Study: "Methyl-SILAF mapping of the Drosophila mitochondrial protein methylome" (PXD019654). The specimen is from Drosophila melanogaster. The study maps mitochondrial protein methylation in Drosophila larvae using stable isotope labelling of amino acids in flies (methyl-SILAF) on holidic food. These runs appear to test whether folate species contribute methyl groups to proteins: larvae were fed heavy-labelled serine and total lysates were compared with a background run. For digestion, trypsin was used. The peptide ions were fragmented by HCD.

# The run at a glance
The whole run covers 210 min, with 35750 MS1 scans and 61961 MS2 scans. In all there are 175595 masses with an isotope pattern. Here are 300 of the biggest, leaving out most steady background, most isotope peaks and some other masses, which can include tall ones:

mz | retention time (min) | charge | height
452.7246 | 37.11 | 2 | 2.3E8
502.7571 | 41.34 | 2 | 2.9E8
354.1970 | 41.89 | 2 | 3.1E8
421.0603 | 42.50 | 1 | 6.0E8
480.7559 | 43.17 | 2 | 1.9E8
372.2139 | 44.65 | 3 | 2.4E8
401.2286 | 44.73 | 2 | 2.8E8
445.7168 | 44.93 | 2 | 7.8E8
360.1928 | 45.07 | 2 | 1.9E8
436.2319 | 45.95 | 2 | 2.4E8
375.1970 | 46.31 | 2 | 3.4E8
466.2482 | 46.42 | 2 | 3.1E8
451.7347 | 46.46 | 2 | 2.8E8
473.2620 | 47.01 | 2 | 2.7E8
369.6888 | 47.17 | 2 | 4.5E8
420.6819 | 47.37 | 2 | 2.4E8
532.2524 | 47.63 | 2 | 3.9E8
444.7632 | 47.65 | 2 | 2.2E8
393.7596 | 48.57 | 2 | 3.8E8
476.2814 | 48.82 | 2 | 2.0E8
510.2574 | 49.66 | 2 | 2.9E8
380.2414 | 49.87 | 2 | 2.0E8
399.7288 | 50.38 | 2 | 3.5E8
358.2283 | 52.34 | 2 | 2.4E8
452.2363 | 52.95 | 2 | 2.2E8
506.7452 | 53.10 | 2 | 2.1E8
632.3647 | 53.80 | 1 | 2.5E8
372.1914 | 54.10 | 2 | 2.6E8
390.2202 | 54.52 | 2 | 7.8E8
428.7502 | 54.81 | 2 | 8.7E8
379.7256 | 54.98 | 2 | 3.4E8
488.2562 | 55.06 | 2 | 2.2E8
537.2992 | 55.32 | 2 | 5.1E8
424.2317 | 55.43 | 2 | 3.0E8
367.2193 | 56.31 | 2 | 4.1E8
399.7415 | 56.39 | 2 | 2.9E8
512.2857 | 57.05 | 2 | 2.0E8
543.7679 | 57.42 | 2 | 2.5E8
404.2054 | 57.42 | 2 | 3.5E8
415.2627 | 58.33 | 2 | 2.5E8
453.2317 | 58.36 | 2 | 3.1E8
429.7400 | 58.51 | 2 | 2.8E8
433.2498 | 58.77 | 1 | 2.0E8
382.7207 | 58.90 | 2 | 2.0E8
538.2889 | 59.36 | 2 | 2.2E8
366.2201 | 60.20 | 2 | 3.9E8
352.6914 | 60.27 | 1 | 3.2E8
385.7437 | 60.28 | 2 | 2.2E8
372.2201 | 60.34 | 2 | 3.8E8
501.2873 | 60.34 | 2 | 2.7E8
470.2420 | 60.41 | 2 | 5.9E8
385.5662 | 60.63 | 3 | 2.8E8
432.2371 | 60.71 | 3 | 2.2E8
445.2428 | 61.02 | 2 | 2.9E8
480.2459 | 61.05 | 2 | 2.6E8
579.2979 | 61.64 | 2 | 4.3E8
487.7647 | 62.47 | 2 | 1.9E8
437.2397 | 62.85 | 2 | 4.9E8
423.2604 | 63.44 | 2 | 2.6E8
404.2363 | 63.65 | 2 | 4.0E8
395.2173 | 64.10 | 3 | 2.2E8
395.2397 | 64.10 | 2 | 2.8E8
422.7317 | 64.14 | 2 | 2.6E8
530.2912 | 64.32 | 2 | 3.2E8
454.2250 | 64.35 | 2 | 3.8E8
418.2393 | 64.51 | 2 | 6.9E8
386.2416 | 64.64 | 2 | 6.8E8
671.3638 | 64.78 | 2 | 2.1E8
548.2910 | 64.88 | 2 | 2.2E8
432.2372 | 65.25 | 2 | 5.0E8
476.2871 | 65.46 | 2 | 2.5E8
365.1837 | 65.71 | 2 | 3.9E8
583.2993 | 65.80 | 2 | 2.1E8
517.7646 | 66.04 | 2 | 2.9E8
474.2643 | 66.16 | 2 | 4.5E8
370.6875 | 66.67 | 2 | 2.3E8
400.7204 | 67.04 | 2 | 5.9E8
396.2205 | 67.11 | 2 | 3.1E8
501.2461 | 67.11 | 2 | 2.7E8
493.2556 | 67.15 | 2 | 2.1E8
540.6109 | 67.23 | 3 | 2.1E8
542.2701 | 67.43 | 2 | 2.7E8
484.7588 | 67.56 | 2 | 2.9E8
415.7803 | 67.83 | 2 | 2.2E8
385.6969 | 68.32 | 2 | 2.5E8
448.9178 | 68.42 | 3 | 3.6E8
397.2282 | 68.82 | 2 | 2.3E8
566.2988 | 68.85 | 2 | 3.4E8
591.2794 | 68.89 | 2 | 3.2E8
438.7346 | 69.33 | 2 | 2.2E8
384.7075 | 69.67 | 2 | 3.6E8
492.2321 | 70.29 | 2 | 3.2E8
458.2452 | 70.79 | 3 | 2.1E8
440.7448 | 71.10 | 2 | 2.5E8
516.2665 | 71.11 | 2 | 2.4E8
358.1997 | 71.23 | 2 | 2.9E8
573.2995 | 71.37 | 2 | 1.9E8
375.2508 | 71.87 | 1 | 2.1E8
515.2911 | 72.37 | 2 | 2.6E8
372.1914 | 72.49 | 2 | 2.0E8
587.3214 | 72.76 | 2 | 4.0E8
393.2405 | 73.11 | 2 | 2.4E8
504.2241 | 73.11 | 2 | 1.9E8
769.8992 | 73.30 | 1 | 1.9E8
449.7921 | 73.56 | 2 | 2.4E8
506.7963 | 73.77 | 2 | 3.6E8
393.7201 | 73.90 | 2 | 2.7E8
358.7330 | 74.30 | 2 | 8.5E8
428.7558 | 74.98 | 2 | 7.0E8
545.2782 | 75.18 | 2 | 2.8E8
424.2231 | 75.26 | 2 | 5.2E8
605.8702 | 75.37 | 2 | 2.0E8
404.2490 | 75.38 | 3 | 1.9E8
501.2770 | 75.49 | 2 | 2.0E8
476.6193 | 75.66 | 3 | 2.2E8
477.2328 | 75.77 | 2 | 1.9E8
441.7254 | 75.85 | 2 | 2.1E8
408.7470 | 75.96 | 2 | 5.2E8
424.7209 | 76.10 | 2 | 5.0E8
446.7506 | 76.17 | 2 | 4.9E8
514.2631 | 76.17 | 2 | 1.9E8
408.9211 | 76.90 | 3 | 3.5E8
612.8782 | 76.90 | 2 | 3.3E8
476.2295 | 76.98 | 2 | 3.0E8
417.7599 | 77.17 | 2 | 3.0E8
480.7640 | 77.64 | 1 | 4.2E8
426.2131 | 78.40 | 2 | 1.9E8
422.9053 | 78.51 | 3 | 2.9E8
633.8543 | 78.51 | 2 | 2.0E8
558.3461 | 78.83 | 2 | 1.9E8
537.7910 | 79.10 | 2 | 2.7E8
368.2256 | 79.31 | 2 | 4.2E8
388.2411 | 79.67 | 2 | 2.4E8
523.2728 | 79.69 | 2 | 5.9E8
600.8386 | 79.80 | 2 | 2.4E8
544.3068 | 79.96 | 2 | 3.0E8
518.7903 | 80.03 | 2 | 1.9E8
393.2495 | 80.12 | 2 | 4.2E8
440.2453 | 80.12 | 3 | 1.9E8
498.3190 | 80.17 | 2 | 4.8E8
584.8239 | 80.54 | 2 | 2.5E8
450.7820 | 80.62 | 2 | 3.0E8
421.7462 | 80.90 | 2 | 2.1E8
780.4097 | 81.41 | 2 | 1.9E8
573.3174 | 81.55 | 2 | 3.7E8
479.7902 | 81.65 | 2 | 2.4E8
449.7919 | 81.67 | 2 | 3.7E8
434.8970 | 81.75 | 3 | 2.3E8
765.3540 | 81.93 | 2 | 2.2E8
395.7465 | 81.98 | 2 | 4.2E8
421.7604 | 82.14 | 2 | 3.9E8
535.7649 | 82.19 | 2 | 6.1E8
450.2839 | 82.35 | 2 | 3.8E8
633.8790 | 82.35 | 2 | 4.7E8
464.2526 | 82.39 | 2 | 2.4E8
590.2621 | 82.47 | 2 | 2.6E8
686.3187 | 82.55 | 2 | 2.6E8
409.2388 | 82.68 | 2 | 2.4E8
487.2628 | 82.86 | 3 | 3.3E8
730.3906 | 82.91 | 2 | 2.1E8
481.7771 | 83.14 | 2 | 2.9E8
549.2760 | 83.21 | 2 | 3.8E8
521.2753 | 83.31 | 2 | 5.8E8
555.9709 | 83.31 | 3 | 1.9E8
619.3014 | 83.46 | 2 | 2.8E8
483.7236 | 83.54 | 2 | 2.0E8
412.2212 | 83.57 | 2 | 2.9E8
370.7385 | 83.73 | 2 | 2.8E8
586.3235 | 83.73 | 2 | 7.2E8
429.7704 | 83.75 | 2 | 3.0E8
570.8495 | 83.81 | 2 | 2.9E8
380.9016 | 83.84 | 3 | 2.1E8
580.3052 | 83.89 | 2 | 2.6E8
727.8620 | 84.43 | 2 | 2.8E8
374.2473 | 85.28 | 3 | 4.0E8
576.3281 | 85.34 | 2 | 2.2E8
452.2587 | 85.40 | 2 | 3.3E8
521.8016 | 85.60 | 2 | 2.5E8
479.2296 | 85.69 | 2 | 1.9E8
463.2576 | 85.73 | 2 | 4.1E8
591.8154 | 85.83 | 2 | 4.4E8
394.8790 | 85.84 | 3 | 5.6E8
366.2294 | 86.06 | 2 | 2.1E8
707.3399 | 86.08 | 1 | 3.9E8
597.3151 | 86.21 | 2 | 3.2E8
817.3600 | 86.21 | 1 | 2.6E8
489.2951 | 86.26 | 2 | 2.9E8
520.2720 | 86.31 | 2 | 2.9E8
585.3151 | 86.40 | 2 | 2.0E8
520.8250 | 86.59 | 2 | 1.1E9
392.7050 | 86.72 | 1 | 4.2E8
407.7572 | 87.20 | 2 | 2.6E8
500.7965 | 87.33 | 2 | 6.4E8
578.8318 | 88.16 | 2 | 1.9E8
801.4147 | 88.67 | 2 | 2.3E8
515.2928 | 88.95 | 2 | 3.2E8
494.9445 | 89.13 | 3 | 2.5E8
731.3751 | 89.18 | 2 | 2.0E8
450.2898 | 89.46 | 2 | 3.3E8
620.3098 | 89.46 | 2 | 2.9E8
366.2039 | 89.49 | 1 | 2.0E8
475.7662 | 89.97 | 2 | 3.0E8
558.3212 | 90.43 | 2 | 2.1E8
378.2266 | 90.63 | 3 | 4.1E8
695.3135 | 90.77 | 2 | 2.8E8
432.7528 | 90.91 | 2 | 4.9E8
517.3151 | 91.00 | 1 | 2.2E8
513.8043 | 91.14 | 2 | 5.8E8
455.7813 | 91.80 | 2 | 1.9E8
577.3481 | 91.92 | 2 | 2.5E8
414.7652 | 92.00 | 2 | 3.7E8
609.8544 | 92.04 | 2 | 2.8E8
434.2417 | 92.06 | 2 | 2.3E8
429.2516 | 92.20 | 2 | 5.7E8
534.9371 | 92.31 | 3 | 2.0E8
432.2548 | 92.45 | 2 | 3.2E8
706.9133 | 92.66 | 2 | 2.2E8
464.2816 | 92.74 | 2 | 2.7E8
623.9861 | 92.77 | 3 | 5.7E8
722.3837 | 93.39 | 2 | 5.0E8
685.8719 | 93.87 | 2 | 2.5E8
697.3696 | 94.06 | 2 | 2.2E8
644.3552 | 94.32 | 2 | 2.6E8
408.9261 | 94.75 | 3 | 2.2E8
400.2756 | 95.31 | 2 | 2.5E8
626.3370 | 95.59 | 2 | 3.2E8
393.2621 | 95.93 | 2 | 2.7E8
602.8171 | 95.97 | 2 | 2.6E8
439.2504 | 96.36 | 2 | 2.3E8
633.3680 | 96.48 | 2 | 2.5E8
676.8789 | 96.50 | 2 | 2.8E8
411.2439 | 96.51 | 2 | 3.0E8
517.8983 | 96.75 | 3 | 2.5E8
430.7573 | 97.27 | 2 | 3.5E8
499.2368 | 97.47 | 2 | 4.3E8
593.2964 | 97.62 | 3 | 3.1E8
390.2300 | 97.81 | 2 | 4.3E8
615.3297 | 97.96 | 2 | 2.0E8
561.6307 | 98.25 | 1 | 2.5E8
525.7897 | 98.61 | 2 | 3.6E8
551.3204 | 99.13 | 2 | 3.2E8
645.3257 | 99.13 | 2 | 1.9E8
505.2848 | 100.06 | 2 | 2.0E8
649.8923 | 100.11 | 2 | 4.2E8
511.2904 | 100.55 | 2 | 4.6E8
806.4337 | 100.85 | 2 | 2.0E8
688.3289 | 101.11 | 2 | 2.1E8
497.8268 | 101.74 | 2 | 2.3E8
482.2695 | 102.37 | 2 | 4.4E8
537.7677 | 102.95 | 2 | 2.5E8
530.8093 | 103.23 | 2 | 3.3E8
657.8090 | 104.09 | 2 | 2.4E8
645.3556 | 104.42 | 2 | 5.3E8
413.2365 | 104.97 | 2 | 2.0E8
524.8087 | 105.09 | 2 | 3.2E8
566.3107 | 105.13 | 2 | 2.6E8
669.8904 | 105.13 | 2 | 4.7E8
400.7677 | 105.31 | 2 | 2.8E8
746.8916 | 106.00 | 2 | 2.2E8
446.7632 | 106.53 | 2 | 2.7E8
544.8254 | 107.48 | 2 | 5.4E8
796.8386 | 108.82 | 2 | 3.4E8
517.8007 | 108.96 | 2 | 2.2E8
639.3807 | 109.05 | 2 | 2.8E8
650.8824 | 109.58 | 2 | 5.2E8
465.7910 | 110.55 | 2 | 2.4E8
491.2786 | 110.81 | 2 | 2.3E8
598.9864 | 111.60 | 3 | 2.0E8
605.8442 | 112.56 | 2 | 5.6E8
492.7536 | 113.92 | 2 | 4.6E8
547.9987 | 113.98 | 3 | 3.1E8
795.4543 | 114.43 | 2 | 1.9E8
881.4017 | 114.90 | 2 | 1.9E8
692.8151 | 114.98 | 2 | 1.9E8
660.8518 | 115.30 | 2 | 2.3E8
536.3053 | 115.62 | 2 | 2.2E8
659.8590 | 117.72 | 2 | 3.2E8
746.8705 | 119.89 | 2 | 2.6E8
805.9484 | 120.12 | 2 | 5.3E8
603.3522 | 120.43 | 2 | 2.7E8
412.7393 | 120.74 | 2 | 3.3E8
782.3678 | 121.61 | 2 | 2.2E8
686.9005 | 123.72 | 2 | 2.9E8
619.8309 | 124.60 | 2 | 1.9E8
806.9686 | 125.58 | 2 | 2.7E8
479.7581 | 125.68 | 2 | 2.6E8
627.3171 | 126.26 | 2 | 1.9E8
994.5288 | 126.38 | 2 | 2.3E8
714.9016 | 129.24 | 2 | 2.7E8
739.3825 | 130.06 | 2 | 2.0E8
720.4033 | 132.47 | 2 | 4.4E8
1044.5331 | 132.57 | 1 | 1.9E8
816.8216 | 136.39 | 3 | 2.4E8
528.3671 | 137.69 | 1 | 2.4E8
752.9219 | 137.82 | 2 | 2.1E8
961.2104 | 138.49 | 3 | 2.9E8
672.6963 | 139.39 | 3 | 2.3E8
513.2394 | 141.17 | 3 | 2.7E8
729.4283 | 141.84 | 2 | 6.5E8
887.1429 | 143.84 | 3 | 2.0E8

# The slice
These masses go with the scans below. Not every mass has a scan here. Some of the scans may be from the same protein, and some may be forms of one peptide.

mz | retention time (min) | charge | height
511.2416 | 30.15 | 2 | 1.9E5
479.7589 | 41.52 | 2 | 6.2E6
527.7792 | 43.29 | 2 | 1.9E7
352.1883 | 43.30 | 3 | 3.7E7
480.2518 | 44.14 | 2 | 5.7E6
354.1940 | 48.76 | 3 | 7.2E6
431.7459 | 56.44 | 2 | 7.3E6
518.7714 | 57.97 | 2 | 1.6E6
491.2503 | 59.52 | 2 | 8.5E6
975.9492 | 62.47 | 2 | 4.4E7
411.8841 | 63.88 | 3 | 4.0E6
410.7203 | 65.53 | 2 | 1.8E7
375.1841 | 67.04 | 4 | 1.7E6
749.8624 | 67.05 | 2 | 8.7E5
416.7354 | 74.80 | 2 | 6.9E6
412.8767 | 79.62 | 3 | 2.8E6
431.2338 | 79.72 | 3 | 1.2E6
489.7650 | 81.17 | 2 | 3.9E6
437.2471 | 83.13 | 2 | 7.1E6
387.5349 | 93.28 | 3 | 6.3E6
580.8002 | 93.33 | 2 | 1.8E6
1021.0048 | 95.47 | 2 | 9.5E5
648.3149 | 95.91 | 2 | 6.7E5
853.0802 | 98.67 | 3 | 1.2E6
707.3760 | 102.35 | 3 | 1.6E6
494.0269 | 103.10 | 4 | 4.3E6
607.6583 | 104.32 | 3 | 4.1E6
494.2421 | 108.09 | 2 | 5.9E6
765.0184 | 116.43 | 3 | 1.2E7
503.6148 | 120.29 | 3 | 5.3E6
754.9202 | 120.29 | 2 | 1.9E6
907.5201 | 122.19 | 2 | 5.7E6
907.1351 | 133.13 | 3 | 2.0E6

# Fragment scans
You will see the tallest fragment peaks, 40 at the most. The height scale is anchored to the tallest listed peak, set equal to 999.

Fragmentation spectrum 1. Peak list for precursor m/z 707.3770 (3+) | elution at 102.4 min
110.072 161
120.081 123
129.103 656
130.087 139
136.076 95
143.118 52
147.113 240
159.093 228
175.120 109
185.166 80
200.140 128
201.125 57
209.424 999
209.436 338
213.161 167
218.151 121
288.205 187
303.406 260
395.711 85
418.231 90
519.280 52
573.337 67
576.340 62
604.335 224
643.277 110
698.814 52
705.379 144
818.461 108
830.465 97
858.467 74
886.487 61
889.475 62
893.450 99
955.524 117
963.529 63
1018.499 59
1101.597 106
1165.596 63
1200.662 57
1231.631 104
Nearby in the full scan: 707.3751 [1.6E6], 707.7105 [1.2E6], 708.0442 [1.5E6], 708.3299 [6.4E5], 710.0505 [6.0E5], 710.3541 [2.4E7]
Identified fragments: imm H = 110.072, imm F = 120.081, y1-18 = 129.103, y1-17 = 130.087, y1 = 147.113, imm W = 159.093, y2-18 = 200.140, y2-17 = 201.125, y2 = 218.151, b6^2 = 395.711, a5 = 576.340, b5 = 604.335, y7 = 705.379, y8 = 818.461, b7 = 889.475, b15-18^2 = 893.450, y9 = 955.524, b9 = 1165.596, y11 = 1231.631
Assignment: NRVPHWVFEHLTAESVAK (90%)

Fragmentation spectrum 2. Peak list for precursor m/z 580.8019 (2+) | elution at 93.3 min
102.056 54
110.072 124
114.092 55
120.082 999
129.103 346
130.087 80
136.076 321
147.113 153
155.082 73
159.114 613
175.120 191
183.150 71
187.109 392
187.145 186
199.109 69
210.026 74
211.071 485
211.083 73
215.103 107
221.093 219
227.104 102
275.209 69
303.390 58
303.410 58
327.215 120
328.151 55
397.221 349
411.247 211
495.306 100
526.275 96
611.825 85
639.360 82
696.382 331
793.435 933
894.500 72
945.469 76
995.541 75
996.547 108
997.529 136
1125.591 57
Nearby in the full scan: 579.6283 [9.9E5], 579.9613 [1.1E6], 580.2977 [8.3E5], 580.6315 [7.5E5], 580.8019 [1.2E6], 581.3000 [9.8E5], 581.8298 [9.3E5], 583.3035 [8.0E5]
Identified fragments: imm H = 110.072, imm F = 120.082, imm Y = 136.076, internal PG = 155.082, y1 = 175.120, b2 = 221.093, y7^2 = 397.221, y3 = 411.247, y4 = 526.275, y5 = 639.360, y6 = 696.382, y7 = 793.435, y9 = 997.529
Assignment: YGFPGLDHVR (90%)

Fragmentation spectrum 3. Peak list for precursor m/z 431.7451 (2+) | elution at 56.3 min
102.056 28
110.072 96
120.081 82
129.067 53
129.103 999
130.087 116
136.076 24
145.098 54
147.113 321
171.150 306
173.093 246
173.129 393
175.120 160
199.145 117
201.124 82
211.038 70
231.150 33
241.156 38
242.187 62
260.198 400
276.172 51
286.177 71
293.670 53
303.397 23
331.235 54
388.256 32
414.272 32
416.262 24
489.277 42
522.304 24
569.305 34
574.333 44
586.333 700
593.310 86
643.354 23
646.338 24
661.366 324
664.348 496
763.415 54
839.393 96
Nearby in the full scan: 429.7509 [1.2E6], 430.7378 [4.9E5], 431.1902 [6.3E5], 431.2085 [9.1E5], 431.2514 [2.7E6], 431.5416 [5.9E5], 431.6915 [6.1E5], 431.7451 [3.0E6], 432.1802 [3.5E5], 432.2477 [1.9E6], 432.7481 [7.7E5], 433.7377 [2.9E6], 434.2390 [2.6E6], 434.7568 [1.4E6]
Identified fragments: a2 = 171.150, y1 = 175.120, b2 = 199.145, a3 = 242.187, y5 = 593.310, y6-18 = 646.338, y6 = 664.348, y7 = 763.415
Assignment: VVASTMVR (99%)

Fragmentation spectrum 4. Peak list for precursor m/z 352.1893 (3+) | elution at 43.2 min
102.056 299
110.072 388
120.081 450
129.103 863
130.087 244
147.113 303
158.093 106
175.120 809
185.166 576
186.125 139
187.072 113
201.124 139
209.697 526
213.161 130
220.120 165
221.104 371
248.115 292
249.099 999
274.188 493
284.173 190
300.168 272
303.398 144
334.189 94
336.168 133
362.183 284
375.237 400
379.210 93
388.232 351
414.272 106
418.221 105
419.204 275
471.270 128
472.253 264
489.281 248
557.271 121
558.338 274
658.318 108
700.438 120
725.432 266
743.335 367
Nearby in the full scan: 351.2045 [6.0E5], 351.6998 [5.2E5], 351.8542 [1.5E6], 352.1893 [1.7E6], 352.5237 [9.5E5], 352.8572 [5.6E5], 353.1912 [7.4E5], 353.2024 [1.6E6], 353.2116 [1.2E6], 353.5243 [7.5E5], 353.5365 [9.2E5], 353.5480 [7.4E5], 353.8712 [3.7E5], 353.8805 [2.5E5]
Identified fragments: imm E = 102.056, imm H = 110.072, y1-18 = 129.103, y1-17 = 130.087, y1 = 147.113, a2 = 185.166, b2 = 213.161, y2 = 284.173, y5 = 557.271, y7 = 743.335
Assignment: VIVGESADHK (99%)

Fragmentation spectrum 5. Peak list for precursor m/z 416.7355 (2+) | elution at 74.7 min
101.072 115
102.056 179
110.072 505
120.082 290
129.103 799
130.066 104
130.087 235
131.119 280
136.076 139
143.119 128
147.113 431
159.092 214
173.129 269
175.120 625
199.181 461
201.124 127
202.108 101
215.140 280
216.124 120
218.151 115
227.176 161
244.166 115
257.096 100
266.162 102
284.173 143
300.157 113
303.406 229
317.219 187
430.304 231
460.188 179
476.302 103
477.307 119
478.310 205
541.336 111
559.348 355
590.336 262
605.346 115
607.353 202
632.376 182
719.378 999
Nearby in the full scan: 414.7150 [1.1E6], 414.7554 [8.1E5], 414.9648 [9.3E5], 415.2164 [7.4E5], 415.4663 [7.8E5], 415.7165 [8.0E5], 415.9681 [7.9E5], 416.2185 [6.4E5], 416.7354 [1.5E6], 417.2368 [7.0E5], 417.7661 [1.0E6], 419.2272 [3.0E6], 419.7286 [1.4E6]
Identified fragments: imm E = 102.056, y1-18 = 129.103, y1-17 = 130.087, y1 = 147.113, internal ELG = 300.157, y3 = 317.219, y4 = 430.304, internal C[Carbamidomethyl]ELG = 460.188, y5-18 = 541.336, y5 = 559.348, y6 = 719.378
Assignment: LC[Carbamidomethyl]ELGIK (99%)

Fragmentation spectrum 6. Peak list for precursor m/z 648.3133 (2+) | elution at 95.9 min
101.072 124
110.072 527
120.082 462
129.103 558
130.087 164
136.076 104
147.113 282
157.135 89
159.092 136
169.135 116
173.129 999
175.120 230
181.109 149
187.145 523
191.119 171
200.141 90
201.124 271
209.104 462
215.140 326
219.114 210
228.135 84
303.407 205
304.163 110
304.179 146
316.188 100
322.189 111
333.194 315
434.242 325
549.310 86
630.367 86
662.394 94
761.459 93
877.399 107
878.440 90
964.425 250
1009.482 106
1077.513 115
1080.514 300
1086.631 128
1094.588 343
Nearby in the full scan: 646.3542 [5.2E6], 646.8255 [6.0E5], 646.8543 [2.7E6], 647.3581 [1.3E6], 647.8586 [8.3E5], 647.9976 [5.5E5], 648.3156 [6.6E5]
Identified fragments: imm F = 120.082, y1 = 175.120, a2 = 191.119, b2 = 219.114, y2 = 304.163, y7 = 877.399, y8 = 964.425, y9 = 1077.513
Assignment: FALSTDELDER (99%)

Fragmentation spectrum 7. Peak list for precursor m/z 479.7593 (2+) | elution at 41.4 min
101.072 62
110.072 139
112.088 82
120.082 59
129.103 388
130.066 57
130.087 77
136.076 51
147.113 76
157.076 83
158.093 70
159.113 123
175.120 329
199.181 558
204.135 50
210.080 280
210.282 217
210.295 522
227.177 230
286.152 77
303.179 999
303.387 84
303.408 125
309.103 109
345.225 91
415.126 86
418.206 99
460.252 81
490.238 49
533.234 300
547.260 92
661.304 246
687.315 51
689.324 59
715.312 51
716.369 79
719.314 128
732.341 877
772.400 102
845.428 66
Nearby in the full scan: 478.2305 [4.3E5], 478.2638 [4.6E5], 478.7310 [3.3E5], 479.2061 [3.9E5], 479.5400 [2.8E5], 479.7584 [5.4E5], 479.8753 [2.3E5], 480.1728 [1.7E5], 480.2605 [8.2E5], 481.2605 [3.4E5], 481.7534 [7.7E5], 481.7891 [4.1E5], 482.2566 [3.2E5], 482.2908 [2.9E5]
Identified fragments: imm R-17 = 112.088, y1-17 = 158.093, y1 = 175.120, a2 = 199.181, b2 = 227.177, y5 = 490.238, y6 = 547.260, y7 = 661.304, y8-17 = 715.312, y8 = 732.341, y9 = 845.428
Assignment: LLANGNGGSR (99%)

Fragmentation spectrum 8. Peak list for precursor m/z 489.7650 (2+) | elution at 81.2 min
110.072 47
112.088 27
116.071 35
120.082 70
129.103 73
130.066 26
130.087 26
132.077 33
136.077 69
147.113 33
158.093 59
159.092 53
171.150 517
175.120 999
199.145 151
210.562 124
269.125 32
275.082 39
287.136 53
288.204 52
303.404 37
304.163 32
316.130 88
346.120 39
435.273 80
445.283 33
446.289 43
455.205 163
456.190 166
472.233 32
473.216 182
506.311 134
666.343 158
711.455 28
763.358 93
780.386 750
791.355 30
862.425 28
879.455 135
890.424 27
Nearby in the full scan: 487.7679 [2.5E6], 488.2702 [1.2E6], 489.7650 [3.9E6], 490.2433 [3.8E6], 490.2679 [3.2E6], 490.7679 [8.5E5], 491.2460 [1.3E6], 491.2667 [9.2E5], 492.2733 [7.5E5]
Identified fragments: imm R-17 = 112.088, imm F = 120.082, y1-17 = 158.093, a2 = 171.150, y1 = 175.120, b2 = 199.145, internal NC[Carbamidomethyl] = 275.082, y2 = 288.204, internal NC[Carbamidomethyl]A = 346.120, y3 = 435.273, b4-18 = 455.205, b4-17 = 456.190, b4 = 473.216, y4 = 506.311, y5 = 666.343, y6-17 = 763.358, y6 = 780.386, y7-17 = 862.425, y7 = 879.455
Assignment: VVNC[Carbamidomethyl]AFLR (99%)

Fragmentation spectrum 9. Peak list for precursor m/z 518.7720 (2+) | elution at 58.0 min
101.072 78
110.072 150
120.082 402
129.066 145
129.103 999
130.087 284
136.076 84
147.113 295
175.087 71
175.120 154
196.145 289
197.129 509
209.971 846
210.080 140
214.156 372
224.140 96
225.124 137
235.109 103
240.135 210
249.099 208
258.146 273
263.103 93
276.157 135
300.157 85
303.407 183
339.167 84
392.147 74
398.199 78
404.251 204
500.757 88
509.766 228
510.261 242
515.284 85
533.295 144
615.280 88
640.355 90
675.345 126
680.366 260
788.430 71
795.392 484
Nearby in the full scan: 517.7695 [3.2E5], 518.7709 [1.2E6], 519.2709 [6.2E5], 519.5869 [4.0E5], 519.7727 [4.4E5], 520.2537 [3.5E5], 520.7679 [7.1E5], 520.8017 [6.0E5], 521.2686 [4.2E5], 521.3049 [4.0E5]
Identified fragments: a1 = 101.072, imm F = 120.082, y1-18 = 129.103, y1-17 = 130.087, y1 = 147.113, a2 = 214.156, b2-18 = 224.140, b2-17 = 225.124, internal DF-28 = 235.109, y2-18 = 258.146, internal DF = 263.103, y2 = 276.157, b3-18 = 339.167, internal DFE = 392.147, y6^2 = 398.199, y3 = 404.251, p-18^2 = 509.766, p-17^2 = 510.261, y4-18 = 515.284, y4 = 533.295, b5-18 = 615.280, y5 = 680.366, y6 = 795.392
Assignment: QIDFEKEK (99%)

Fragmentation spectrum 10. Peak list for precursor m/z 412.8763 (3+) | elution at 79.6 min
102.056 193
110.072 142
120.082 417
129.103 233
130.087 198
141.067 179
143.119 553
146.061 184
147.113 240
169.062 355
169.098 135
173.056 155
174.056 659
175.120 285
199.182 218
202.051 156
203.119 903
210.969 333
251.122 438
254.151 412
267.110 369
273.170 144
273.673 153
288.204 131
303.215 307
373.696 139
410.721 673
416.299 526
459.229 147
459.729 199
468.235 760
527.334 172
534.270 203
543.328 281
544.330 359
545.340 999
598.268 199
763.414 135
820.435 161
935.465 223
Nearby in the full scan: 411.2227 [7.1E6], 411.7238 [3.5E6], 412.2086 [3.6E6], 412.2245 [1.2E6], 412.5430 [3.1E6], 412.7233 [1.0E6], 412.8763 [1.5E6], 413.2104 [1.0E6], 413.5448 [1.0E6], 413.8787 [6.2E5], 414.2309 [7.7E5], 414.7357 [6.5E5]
Identified fragments: imm E = 102.056, y1-18 = 129.103, y1-17 = 130.087, y1 = 147.113
Assignment: TTSGSWEIVEK (25%); or another sequence or form (75%)

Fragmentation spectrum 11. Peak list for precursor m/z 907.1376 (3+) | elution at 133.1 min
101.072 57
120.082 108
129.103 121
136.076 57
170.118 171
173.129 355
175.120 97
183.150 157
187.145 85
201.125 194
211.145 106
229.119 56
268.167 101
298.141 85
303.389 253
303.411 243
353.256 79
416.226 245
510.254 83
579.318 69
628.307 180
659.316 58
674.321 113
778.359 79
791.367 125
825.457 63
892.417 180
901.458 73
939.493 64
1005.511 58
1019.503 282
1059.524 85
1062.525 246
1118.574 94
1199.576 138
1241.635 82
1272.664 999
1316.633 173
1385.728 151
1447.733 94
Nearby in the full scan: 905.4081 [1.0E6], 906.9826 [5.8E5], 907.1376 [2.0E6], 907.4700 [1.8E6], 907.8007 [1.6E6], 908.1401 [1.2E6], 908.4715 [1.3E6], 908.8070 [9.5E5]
Identified fragments: imm Q = 101.072, imm F = 120.082, imm Y = 136.076, internal SI-28 = 173.129, y1 = 175.120, internal IP-28 = 183.150, internal SI = 201.125, internal IP = 211.145, internal VE = 229.119, internal PIG = 268.167, y4 = 416.226, b8^2 = 510.254, y6 = 628.307, b11-17^2 = 659.316, b6 = 778.359, y7 = 791.367, y8 = 892.417, p-17^3 = 901.458, y9 = 1005.511, b8 = 1019.503, y10 = 1062.525, b9 = 1118.574, y12 = 1272.664, b11-18 = 1316.633, b12 = 1447.733
Assignment: KFDC[Carbamidomethyl]NIQLVESIPIGLTYPDGSPR (99%)

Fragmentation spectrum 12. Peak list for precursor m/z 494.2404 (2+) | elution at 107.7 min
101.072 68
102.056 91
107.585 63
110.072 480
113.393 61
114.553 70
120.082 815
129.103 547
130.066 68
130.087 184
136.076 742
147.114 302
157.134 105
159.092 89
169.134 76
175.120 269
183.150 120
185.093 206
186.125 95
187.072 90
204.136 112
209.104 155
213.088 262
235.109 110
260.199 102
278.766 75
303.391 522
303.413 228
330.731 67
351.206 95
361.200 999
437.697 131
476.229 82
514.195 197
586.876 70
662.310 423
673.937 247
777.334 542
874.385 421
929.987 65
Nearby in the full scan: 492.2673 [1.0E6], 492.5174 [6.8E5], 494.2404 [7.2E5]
Identified fragments: imm W = 159.092, y1 = 175.120, a2 = 183.150, y2 = 361.200, y6^2 = 437.697, y3 = 476.229, internal PDWD = 514.195, y4 = 662.310, y5 = 777.334, y6 = 874.385
Assignment: IPDWDWR (99%)

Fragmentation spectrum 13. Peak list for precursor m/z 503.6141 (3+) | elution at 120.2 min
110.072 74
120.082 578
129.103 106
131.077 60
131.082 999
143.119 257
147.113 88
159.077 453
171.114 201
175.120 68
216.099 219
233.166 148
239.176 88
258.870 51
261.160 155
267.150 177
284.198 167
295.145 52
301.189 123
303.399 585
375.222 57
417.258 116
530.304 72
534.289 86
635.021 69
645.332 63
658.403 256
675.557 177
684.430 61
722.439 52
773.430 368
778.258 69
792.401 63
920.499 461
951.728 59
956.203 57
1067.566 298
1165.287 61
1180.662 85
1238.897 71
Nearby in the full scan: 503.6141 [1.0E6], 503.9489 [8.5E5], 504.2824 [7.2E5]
Identified fragments: imm F = 120.082, y1-18 = 129.103, a2 = 131.082, internal GL-28 = 143.119, y1 = 147.113, b2 = 159.077, internal GL = 171.114, b3 = 216.099, internal LF-28 = 233.166, internal LF = 261.160, internal FF-28 = 267.150, internal GLL = 284.198, internal FF = 295.145, y3 = 417.258, y8^2 = 534.289, y5 = 658.403, y6 = 773.430, y7 = 920.499, y8 = 1067.566, y9 = 1180.662
Assignment: SAGLLFFDQINRK (99%)

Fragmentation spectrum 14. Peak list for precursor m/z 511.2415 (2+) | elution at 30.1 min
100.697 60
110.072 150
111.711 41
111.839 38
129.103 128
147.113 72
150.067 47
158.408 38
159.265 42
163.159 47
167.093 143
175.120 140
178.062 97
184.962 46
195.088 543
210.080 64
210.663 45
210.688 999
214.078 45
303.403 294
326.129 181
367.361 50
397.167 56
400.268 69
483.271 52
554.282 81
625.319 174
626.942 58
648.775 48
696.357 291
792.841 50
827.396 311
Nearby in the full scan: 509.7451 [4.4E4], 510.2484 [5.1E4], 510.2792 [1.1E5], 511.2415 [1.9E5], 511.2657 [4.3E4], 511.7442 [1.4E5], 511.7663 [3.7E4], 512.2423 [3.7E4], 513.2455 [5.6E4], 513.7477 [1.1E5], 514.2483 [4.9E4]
Identified fragments: imm H = 110.072, a2 = 167.093, y1 = 175.120, b2 = 195.088, b3 = 326.129, b4 = 397.167, y5 = 554.282, y6 = 625.319, y7 = 696.357, y8 = 827.396
Assignment: GHMAAAGNHR (99%)

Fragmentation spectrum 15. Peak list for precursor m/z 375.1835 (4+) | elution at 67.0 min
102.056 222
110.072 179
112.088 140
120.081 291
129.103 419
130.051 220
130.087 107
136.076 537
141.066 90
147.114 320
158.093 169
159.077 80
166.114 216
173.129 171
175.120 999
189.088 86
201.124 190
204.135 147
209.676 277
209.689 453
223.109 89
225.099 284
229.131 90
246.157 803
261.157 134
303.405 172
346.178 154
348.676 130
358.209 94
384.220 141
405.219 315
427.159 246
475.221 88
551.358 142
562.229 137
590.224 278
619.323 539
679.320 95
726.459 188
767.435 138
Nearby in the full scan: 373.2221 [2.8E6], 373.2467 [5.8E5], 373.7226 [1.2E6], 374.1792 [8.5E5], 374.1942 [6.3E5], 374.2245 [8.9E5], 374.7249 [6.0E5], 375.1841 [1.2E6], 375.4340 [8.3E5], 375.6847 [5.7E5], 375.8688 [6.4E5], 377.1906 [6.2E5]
Identified fragments: imm H = 110.072, imm R-17 = 112.088, imm Y = 136.076, y1-17 = 158.093, y2^2 = 166.114, y1 = 175.120, b2 = 225.099, y5^2 = 348.676, y6^2 = 405.219, b4 = 427.159, a5 = 562.229, b5 = 590.224, y5-17 = 679.320
Assignment: SHSDYVLSYDRR (99%)

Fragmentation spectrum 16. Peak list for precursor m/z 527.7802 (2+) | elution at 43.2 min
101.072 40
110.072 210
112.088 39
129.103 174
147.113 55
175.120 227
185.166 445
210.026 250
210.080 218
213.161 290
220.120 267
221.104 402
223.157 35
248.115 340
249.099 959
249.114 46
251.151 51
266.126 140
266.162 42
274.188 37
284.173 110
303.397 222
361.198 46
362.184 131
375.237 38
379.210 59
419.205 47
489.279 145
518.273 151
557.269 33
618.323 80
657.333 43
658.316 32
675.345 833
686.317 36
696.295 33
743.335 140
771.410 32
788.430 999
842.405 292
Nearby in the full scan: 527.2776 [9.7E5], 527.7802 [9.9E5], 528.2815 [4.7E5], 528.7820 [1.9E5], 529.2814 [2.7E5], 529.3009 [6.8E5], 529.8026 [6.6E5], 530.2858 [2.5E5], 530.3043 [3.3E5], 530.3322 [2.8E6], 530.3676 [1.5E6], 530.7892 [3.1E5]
The same neutral mass as scan 4, at another charge and at about the same time. The peaks in common include scan 4's b2, y1, y2, y5 and y7.
Identified fragments: imm H = 110.072, y1-18 = 129.103, y1 = 147.113, a2 = 185.166, b2 = 213.161, y2-18 = 266.162, y2 = 284.173, y5 = 557.269, y6 = 686.317, y7 = 743.335, y8 = 842.405
Assignment: VIVGESADHK (99%)

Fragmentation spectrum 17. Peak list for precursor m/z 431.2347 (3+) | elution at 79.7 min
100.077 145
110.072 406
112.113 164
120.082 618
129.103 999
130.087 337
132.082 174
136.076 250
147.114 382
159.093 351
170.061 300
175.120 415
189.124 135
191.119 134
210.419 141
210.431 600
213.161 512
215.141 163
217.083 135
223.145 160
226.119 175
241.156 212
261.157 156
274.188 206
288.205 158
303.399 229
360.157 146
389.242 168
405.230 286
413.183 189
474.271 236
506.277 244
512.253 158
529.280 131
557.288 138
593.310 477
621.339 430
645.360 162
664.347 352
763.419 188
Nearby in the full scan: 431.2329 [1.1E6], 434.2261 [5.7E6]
Against scan 3, this peptide measures about 429.21 Da heavier. Shared peaks include scan 3's y1, y5, y6 and y7.
Identified fragments: imm W = 159.093, y1 = 175.120, y2 = 274.188, y3 = 405.230, b3-17 = 413.183, y4 = 506.277, b4-17 = 512.253, b4 = 529.280, y5 = 593.310, y6 = 664.347, y7 = 763.419
Assignment: WDKVVASTMVR (99%)

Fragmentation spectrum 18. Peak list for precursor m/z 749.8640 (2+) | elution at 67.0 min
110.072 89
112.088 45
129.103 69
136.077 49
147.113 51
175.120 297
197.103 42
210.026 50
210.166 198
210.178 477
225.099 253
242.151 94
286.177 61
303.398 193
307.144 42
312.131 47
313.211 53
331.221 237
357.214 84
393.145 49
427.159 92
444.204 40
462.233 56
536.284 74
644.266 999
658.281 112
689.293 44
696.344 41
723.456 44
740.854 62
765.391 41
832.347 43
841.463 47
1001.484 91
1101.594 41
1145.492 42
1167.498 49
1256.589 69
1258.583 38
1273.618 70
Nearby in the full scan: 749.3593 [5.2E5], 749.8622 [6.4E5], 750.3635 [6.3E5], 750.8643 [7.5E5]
Identified fragments: imm H = 110.072, imm R-17 = 112.088, imm Y = 136.077, y1 = 175.120, a2 = 197.103, b2 = 225.099, b3 = 312.131, y2-18 = 313.211, y2 = 331.221, b4 = 427.159, y8^2 = 536.284, b6 = 689.293, y5 = 696.344, p-17^2 = 740.854, b10 = 1167.498, y10-17 = 1256.589, y10 = 1273.618
Assignment: SHSDYVLSYDRR selected as M+1 (99%)

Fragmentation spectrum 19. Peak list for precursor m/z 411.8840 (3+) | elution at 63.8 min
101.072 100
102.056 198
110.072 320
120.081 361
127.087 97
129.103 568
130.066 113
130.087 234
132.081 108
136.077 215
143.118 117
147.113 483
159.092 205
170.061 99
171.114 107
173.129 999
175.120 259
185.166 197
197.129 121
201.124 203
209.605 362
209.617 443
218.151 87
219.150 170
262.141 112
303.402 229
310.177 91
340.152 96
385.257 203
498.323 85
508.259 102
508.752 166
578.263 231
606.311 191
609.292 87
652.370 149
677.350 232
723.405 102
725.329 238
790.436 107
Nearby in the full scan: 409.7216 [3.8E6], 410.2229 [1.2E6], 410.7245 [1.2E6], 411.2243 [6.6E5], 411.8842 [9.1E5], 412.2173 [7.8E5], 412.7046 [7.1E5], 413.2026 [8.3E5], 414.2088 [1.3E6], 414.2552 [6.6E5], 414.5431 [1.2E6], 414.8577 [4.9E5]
Identified fragments: imm Q = 101.072, imm E = 102.056, y1-18 = 129.103, y1-17 = 130.087, y1 = 147.113, a2 = 173.129, b2 = 201.124, y2 = 262.141, y9-18^2 = 508.259, y9-17^2 = 508.752, y5 = 606.311, y6 = 677.350, y7 = 790.436
Assignment: SLQDLASKEDK (99%)

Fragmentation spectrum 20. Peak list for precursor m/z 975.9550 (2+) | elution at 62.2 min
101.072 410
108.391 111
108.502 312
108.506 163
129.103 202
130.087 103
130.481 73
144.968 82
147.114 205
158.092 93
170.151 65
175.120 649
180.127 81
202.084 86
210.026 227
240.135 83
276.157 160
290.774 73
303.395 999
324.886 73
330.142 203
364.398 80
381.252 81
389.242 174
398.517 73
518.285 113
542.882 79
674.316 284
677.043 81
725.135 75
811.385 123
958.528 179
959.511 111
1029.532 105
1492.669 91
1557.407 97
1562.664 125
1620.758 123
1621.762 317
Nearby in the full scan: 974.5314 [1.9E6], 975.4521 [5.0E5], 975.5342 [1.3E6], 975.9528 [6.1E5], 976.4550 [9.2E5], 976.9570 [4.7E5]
Identified fragments: imm Q = 101.072, y1-18 = 129.103, y1-17 = 130.087, y1 = 147.114, b2 = 202.084, y2 = 276.157, b3 = 330.142, y3 = 389.242, y4 = 518.285, y13 = 1620.758, y13+i = 1621.762
Assignment: NSQPEEENRYNAELEK selected as M+1 (80%); or NSQPEEEN[Deamidated]RYNAELEK (5%); or another sequence or form (15%)

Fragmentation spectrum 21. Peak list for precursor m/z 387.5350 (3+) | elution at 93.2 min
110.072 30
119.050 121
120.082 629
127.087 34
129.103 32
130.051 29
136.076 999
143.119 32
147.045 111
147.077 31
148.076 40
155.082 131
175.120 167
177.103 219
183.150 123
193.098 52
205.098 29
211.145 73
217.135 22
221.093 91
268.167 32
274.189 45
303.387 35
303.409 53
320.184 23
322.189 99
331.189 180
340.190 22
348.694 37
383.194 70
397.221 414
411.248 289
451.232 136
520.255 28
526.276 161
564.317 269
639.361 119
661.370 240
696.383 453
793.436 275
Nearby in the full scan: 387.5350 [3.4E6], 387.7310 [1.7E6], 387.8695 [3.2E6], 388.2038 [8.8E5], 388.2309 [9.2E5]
The same neutral mass as scan 2, at another charge and at about the same time. Recurring here: scan 2's b2, y1, y3, y4, y5, y6, y7 and y7^2.
Identified fragments: imm H = 110.072, imm F = 120.082, internal PG-28 = 127.087, imm Y = 136.076, internal PG = 155.082, y1 = 175.120, internal GF-28 = 177.103, a2 = 193.098, internal GF = 205.098, b2 = 221.093, internal PGL = 268.167, y2 = 274.189, y5^2 = 320.184, y6^2 = 348.694, internal PGLD = 383.194, y7^2 = 397.221, y3 = 411.248, internal PGLDH = 520.255, y4 = 526.276, y5 = 639.361, y6 = 696.383, y7 = 793.436
Assignment: YGFPGLDHVR (99%)

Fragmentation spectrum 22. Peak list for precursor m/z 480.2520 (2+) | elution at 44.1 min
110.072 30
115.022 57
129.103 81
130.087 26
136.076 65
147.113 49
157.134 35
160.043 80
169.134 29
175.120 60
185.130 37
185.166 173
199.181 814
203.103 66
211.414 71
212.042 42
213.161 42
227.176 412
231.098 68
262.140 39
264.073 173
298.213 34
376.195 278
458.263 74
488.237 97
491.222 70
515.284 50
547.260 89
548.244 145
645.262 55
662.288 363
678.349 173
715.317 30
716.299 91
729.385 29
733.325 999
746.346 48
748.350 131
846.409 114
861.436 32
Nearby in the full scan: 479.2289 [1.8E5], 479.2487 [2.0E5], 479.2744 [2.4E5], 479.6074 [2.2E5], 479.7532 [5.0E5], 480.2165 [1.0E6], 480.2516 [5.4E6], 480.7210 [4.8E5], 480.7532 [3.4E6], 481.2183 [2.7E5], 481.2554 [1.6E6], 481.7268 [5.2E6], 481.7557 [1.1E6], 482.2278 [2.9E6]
Compared with scan 7, the neutral mass is about 0.99 Da heavier. Shared peaks include scan 7's b2 and y1. Shifted by that mass: scan 7's y5 to 491.222, y6 to 548.244, y7 to 662.288, y8 to 733.325, y9 to 846.409.
Identified fragments: internal LA-28 = 157.134, y1 = 175.120, internal LA = 185.130, a2 = 199.181, b2 = 227.176, b3 = 298.213, y4 = 376.195, y5 = 491.222, y6 = 548.244, y7-17 = 645.262, y7 = 662.288, y8-18 = 715.317, y8-17 = 716.299, y8 = 733.325, y9 = 846.409
Assignment: LLANGN[Deamidated]GGSR (99%)

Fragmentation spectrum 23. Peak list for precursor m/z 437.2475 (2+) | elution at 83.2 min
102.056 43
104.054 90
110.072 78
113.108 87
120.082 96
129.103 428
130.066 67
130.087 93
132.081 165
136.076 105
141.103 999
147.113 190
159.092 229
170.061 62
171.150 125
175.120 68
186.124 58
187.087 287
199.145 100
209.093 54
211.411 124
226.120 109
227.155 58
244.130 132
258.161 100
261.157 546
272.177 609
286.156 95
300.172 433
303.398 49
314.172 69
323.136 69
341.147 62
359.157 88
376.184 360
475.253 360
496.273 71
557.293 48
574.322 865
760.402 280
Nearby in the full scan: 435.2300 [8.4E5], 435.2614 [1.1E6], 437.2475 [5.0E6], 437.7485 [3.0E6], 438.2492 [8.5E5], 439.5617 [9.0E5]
Identified fragments: y1-18 = 129.103, y1-17 = 130.087, y1 = 147.113, imm W = 159.092, internal VV-28 = 171.150, internal VV = 199.145, y2-17 = 244.130, internal WV-28 = 258.161, y2 = 261.157, a2 = 272.177, internal WV = 286.156, b2 = 300.172, internal VVD = 314.172, y3-17 = 359.157, y3 = 376.184, y4 = 475.253, y5-17 = 557.293, y5 = 574.322, y6 = 760.402
Assignment: LWVVDNK (99%)

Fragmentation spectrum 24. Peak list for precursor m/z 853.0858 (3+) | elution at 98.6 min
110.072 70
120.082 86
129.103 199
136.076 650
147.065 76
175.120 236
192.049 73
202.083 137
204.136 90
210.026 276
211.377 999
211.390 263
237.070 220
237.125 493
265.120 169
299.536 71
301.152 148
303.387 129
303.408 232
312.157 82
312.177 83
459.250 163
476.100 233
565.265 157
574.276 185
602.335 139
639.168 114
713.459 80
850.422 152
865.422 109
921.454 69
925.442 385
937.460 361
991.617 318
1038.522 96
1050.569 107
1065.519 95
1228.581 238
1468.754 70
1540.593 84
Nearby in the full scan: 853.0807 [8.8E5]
Identified fragments: imm H = 110.072, y1-18 = 129.103, imm Y = 136.076, y2 = 204.136, a2 = 237.125, b2 = 265.120, y3-18 = 301.152, b5 = 565.265, y15^2 = 865.422, y8 = 925.442, y9 = 1038.522, y13 = 1468.754
Assignment: TYSNVYVC[Carbamidomethyl]TGPLYLPHKEDDGK selected as M+1 (90%)

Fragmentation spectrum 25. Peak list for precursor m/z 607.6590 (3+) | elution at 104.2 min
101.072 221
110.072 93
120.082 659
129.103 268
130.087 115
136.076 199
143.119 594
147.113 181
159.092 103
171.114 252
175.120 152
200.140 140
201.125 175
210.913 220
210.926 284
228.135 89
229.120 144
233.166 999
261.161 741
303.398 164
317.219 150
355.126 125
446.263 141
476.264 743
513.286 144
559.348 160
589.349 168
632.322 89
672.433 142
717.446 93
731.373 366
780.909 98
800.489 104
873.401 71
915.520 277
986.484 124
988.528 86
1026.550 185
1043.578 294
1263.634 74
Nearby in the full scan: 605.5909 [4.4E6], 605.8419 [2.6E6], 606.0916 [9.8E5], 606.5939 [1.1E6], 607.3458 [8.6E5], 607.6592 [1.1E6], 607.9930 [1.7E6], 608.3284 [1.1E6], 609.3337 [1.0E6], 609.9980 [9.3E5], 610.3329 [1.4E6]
Identified fragments: imm Q = 101.072, imm F = 120.082, y1 = 175.120, a2 = 233.166, b2 = 261.161, y4 = 476.264, y5 = 589.349, y11^2 = 632.322, y6 = 717.446, y13^2 = 731.373, y14^2 = 780.909, y9-18 = 1043.578, y11 = 1263.634
Assignment: FIVPTDSSQEKIPFGR (90%)

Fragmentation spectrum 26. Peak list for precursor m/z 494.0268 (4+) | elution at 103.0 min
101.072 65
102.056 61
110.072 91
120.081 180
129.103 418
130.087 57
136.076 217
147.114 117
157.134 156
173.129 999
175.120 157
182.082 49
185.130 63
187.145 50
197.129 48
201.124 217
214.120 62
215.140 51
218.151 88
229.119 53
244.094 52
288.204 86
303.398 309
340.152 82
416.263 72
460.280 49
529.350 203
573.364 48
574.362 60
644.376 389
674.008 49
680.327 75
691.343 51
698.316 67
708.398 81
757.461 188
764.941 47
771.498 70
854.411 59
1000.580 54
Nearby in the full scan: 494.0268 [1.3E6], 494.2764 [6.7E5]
Identified fragments: imm Q = 101.072, imm E = 102.056, internal LA-28 = 157.134, a2 = 173.129, y1 = 175.120, internal LA = 185.130, b2 = 201.124, internal DL = 229.119, internal QD = 244.094, y2 = 288.204, y3 = 416.263, y4 = 529.350, y5 = 644.376, y12^2 = 708.398, y6 = 757.461, y13^2 = 764.941, y8 = 1000.580
Assignment: SLQDLASKEDKIDIQIR selected as M+1 (99%)

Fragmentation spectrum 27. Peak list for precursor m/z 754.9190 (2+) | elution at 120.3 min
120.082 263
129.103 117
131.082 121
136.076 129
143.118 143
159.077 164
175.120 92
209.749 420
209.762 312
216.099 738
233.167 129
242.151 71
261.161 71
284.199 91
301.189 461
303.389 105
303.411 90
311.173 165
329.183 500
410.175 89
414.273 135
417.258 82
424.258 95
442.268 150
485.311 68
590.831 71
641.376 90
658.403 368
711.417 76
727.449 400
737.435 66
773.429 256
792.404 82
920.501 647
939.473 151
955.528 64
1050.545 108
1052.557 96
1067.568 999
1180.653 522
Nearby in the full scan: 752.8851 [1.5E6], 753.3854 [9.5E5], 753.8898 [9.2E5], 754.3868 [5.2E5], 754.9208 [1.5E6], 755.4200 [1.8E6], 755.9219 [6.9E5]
The same neutral mass as scan 13, in a different charge state and at about the same time. The peaks in common include that scan's b2, b3, y3, y5, y6, y7, y8 and y9.
Identified fragments: imm F = 120.082, y1-18 = 129.103, a2 = 131.082, b2 = 159.077, b3 = 216.099, internal LF-28 = 233.167, internal QI = 242.151, internal LF = 261.161, internal GLL = 284.199, a4 = 301.189, b4-18 = 311.173, b4 = 329.183, internal FFD = 410.175, a5 = 414.273, y3 = 417.258, b5-18 = 424.258, b5 = 442.268, y9^2 = 590.831, y5-17 = 641.376, y5 = 658.403, y6 = 773.429, y7 = 920.501, y8-17 = 1050.545, y8 = 1067.568, y9 = 1180.653
Assignment: SAGLLFFDQINRK (99%)

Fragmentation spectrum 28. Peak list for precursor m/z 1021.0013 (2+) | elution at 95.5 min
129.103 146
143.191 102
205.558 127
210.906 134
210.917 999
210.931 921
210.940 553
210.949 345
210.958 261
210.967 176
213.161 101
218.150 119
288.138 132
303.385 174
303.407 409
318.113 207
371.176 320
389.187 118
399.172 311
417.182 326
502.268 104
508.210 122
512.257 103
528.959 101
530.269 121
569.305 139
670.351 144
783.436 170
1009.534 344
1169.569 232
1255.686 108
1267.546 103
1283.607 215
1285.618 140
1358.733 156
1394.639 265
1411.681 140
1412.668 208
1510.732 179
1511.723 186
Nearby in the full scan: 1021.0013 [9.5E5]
Identified fragments: y1-18 = 129.103, y2 = 218.150, internal MGV = 288.138, b3 = 318.113, a4 = 389.187, b4-18 = 399.172, b4 = 417.182, a5 = 502.268, b5-18 = 512.257, b5 = 530.269, y5 = 569.305, y6 = 670.351, y7 = 783.436, y9 = 1009.534, y10 = 1169.569, y11 = 1283.607, y12-17 = 1394.639, y12 = 1411.681, y13 = 1510.732, y13+i = 1511.723
Assignment: EMGVLVQNC[Carbamidomethyl]PELTHDVAK selected as M+1 (98%)

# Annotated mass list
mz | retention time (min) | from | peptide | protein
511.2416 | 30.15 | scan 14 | GHMAAAGNHR | EndoG
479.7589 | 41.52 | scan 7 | LLANGNGGSR | Pld3
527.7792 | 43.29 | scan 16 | VIVGESADHK | EndoG
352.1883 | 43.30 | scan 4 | VIVGESADHK | EndoG
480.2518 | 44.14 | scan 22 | LLANGN[Deamidated]GGSR | Pld3
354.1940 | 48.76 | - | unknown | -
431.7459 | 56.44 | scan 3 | VVASTMVR | Pgam5
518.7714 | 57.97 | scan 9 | QIDFEKEK | Pgam5
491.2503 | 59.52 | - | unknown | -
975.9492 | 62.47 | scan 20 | NSQPEEENRYNAELEK selected as M+1 (uncertain) | Pgam5
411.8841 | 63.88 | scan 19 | SLQDLASKEDK | Pld3
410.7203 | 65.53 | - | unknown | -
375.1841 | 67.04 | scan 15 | SHSDYVLSYDRR | EndoG
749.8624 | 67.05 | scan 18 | SHSDYVLSYDRR selected as M+1 | EndoG
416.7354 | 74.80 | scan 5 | LC[Carbamidomethyl]ELGIK | Pgam5 (or a close relative)
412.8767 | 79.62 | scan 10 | TTSGSWEIVEK (only a guess) | -
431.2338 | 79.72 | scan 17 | WDKVVASTMVR | Pgam5
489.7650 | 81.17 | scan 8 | VVNC[Carbamidomethyl]AFLR | Pgam5
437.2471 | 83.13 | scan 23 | LWVVDNK | Pld3
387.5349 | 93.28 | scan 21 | YGFPGLDHVR | EndoG
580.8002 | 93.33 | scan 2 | YGFPGLDHVR | EndoG
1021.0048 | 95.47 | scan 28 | EMGVLVQNC[Carbamidomethyl]PELTHDVAK selected as M+1 | Pld3
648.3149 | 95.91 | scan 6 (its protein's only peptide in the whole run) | FALSTDELDER | Plod (rests on one peptide)
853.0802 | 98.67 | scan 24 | TYSNVYVC[Carbamidomethyl]TGPLYLPHKEDDGK selected as M+1 | EndoG
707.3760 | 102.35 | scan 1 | NRVPHWVFEHLTAESVAK | EndoG
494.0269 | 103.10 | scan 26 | SLQDLASKEDKIDIQIR selected as M+1 | Pld3
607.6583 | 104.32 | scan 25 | FIVPTDSSQEKIPFGR | Pld3
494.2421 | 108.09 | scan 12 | IPDWDWR | Pld3
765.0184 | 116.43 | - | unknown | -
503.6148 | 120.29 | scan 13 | SAGLLFFDQINRK | EndoG
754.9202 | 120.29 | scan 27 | SAGLLFFDQINRK | EndoG
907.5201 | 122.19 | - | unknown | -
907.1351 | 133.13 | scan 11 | KFDC[Carbamidomethyl]NIQLVESIPIGLTYPDGSPR | Pld3

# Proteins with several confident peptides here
- Scans 1, 2, 4, 13, 14, 15, 16, 18, 21, 24 and 27: 7 peptides of Endonuclease (EndoG, Q7JXB9). These scans cover residues 79-118, 154-163, 204-225, 247-256 and 288-300 of its 310 residues.
- Scans 3, 5, 8, 9, 17 and 20: 6 peptides of Serine/threonine-protein phosphatase Pgam5, mitochondrial (Pgam5, O46084). These scans cover residues 65-80, 124-141 and 152-167 of its 289 residues. 1 of the peptides could also come from a close relative.
- Scans 7, 11, 12, 19, 22, 23, 25, 26 and 28: 8 peptides of GM01519p (Pld3, Q9VIF2). These scans cover residues 82-105, 156-165, 216-222, 241-258, 274-280, 393-409 and 411-426 of its 494 residues.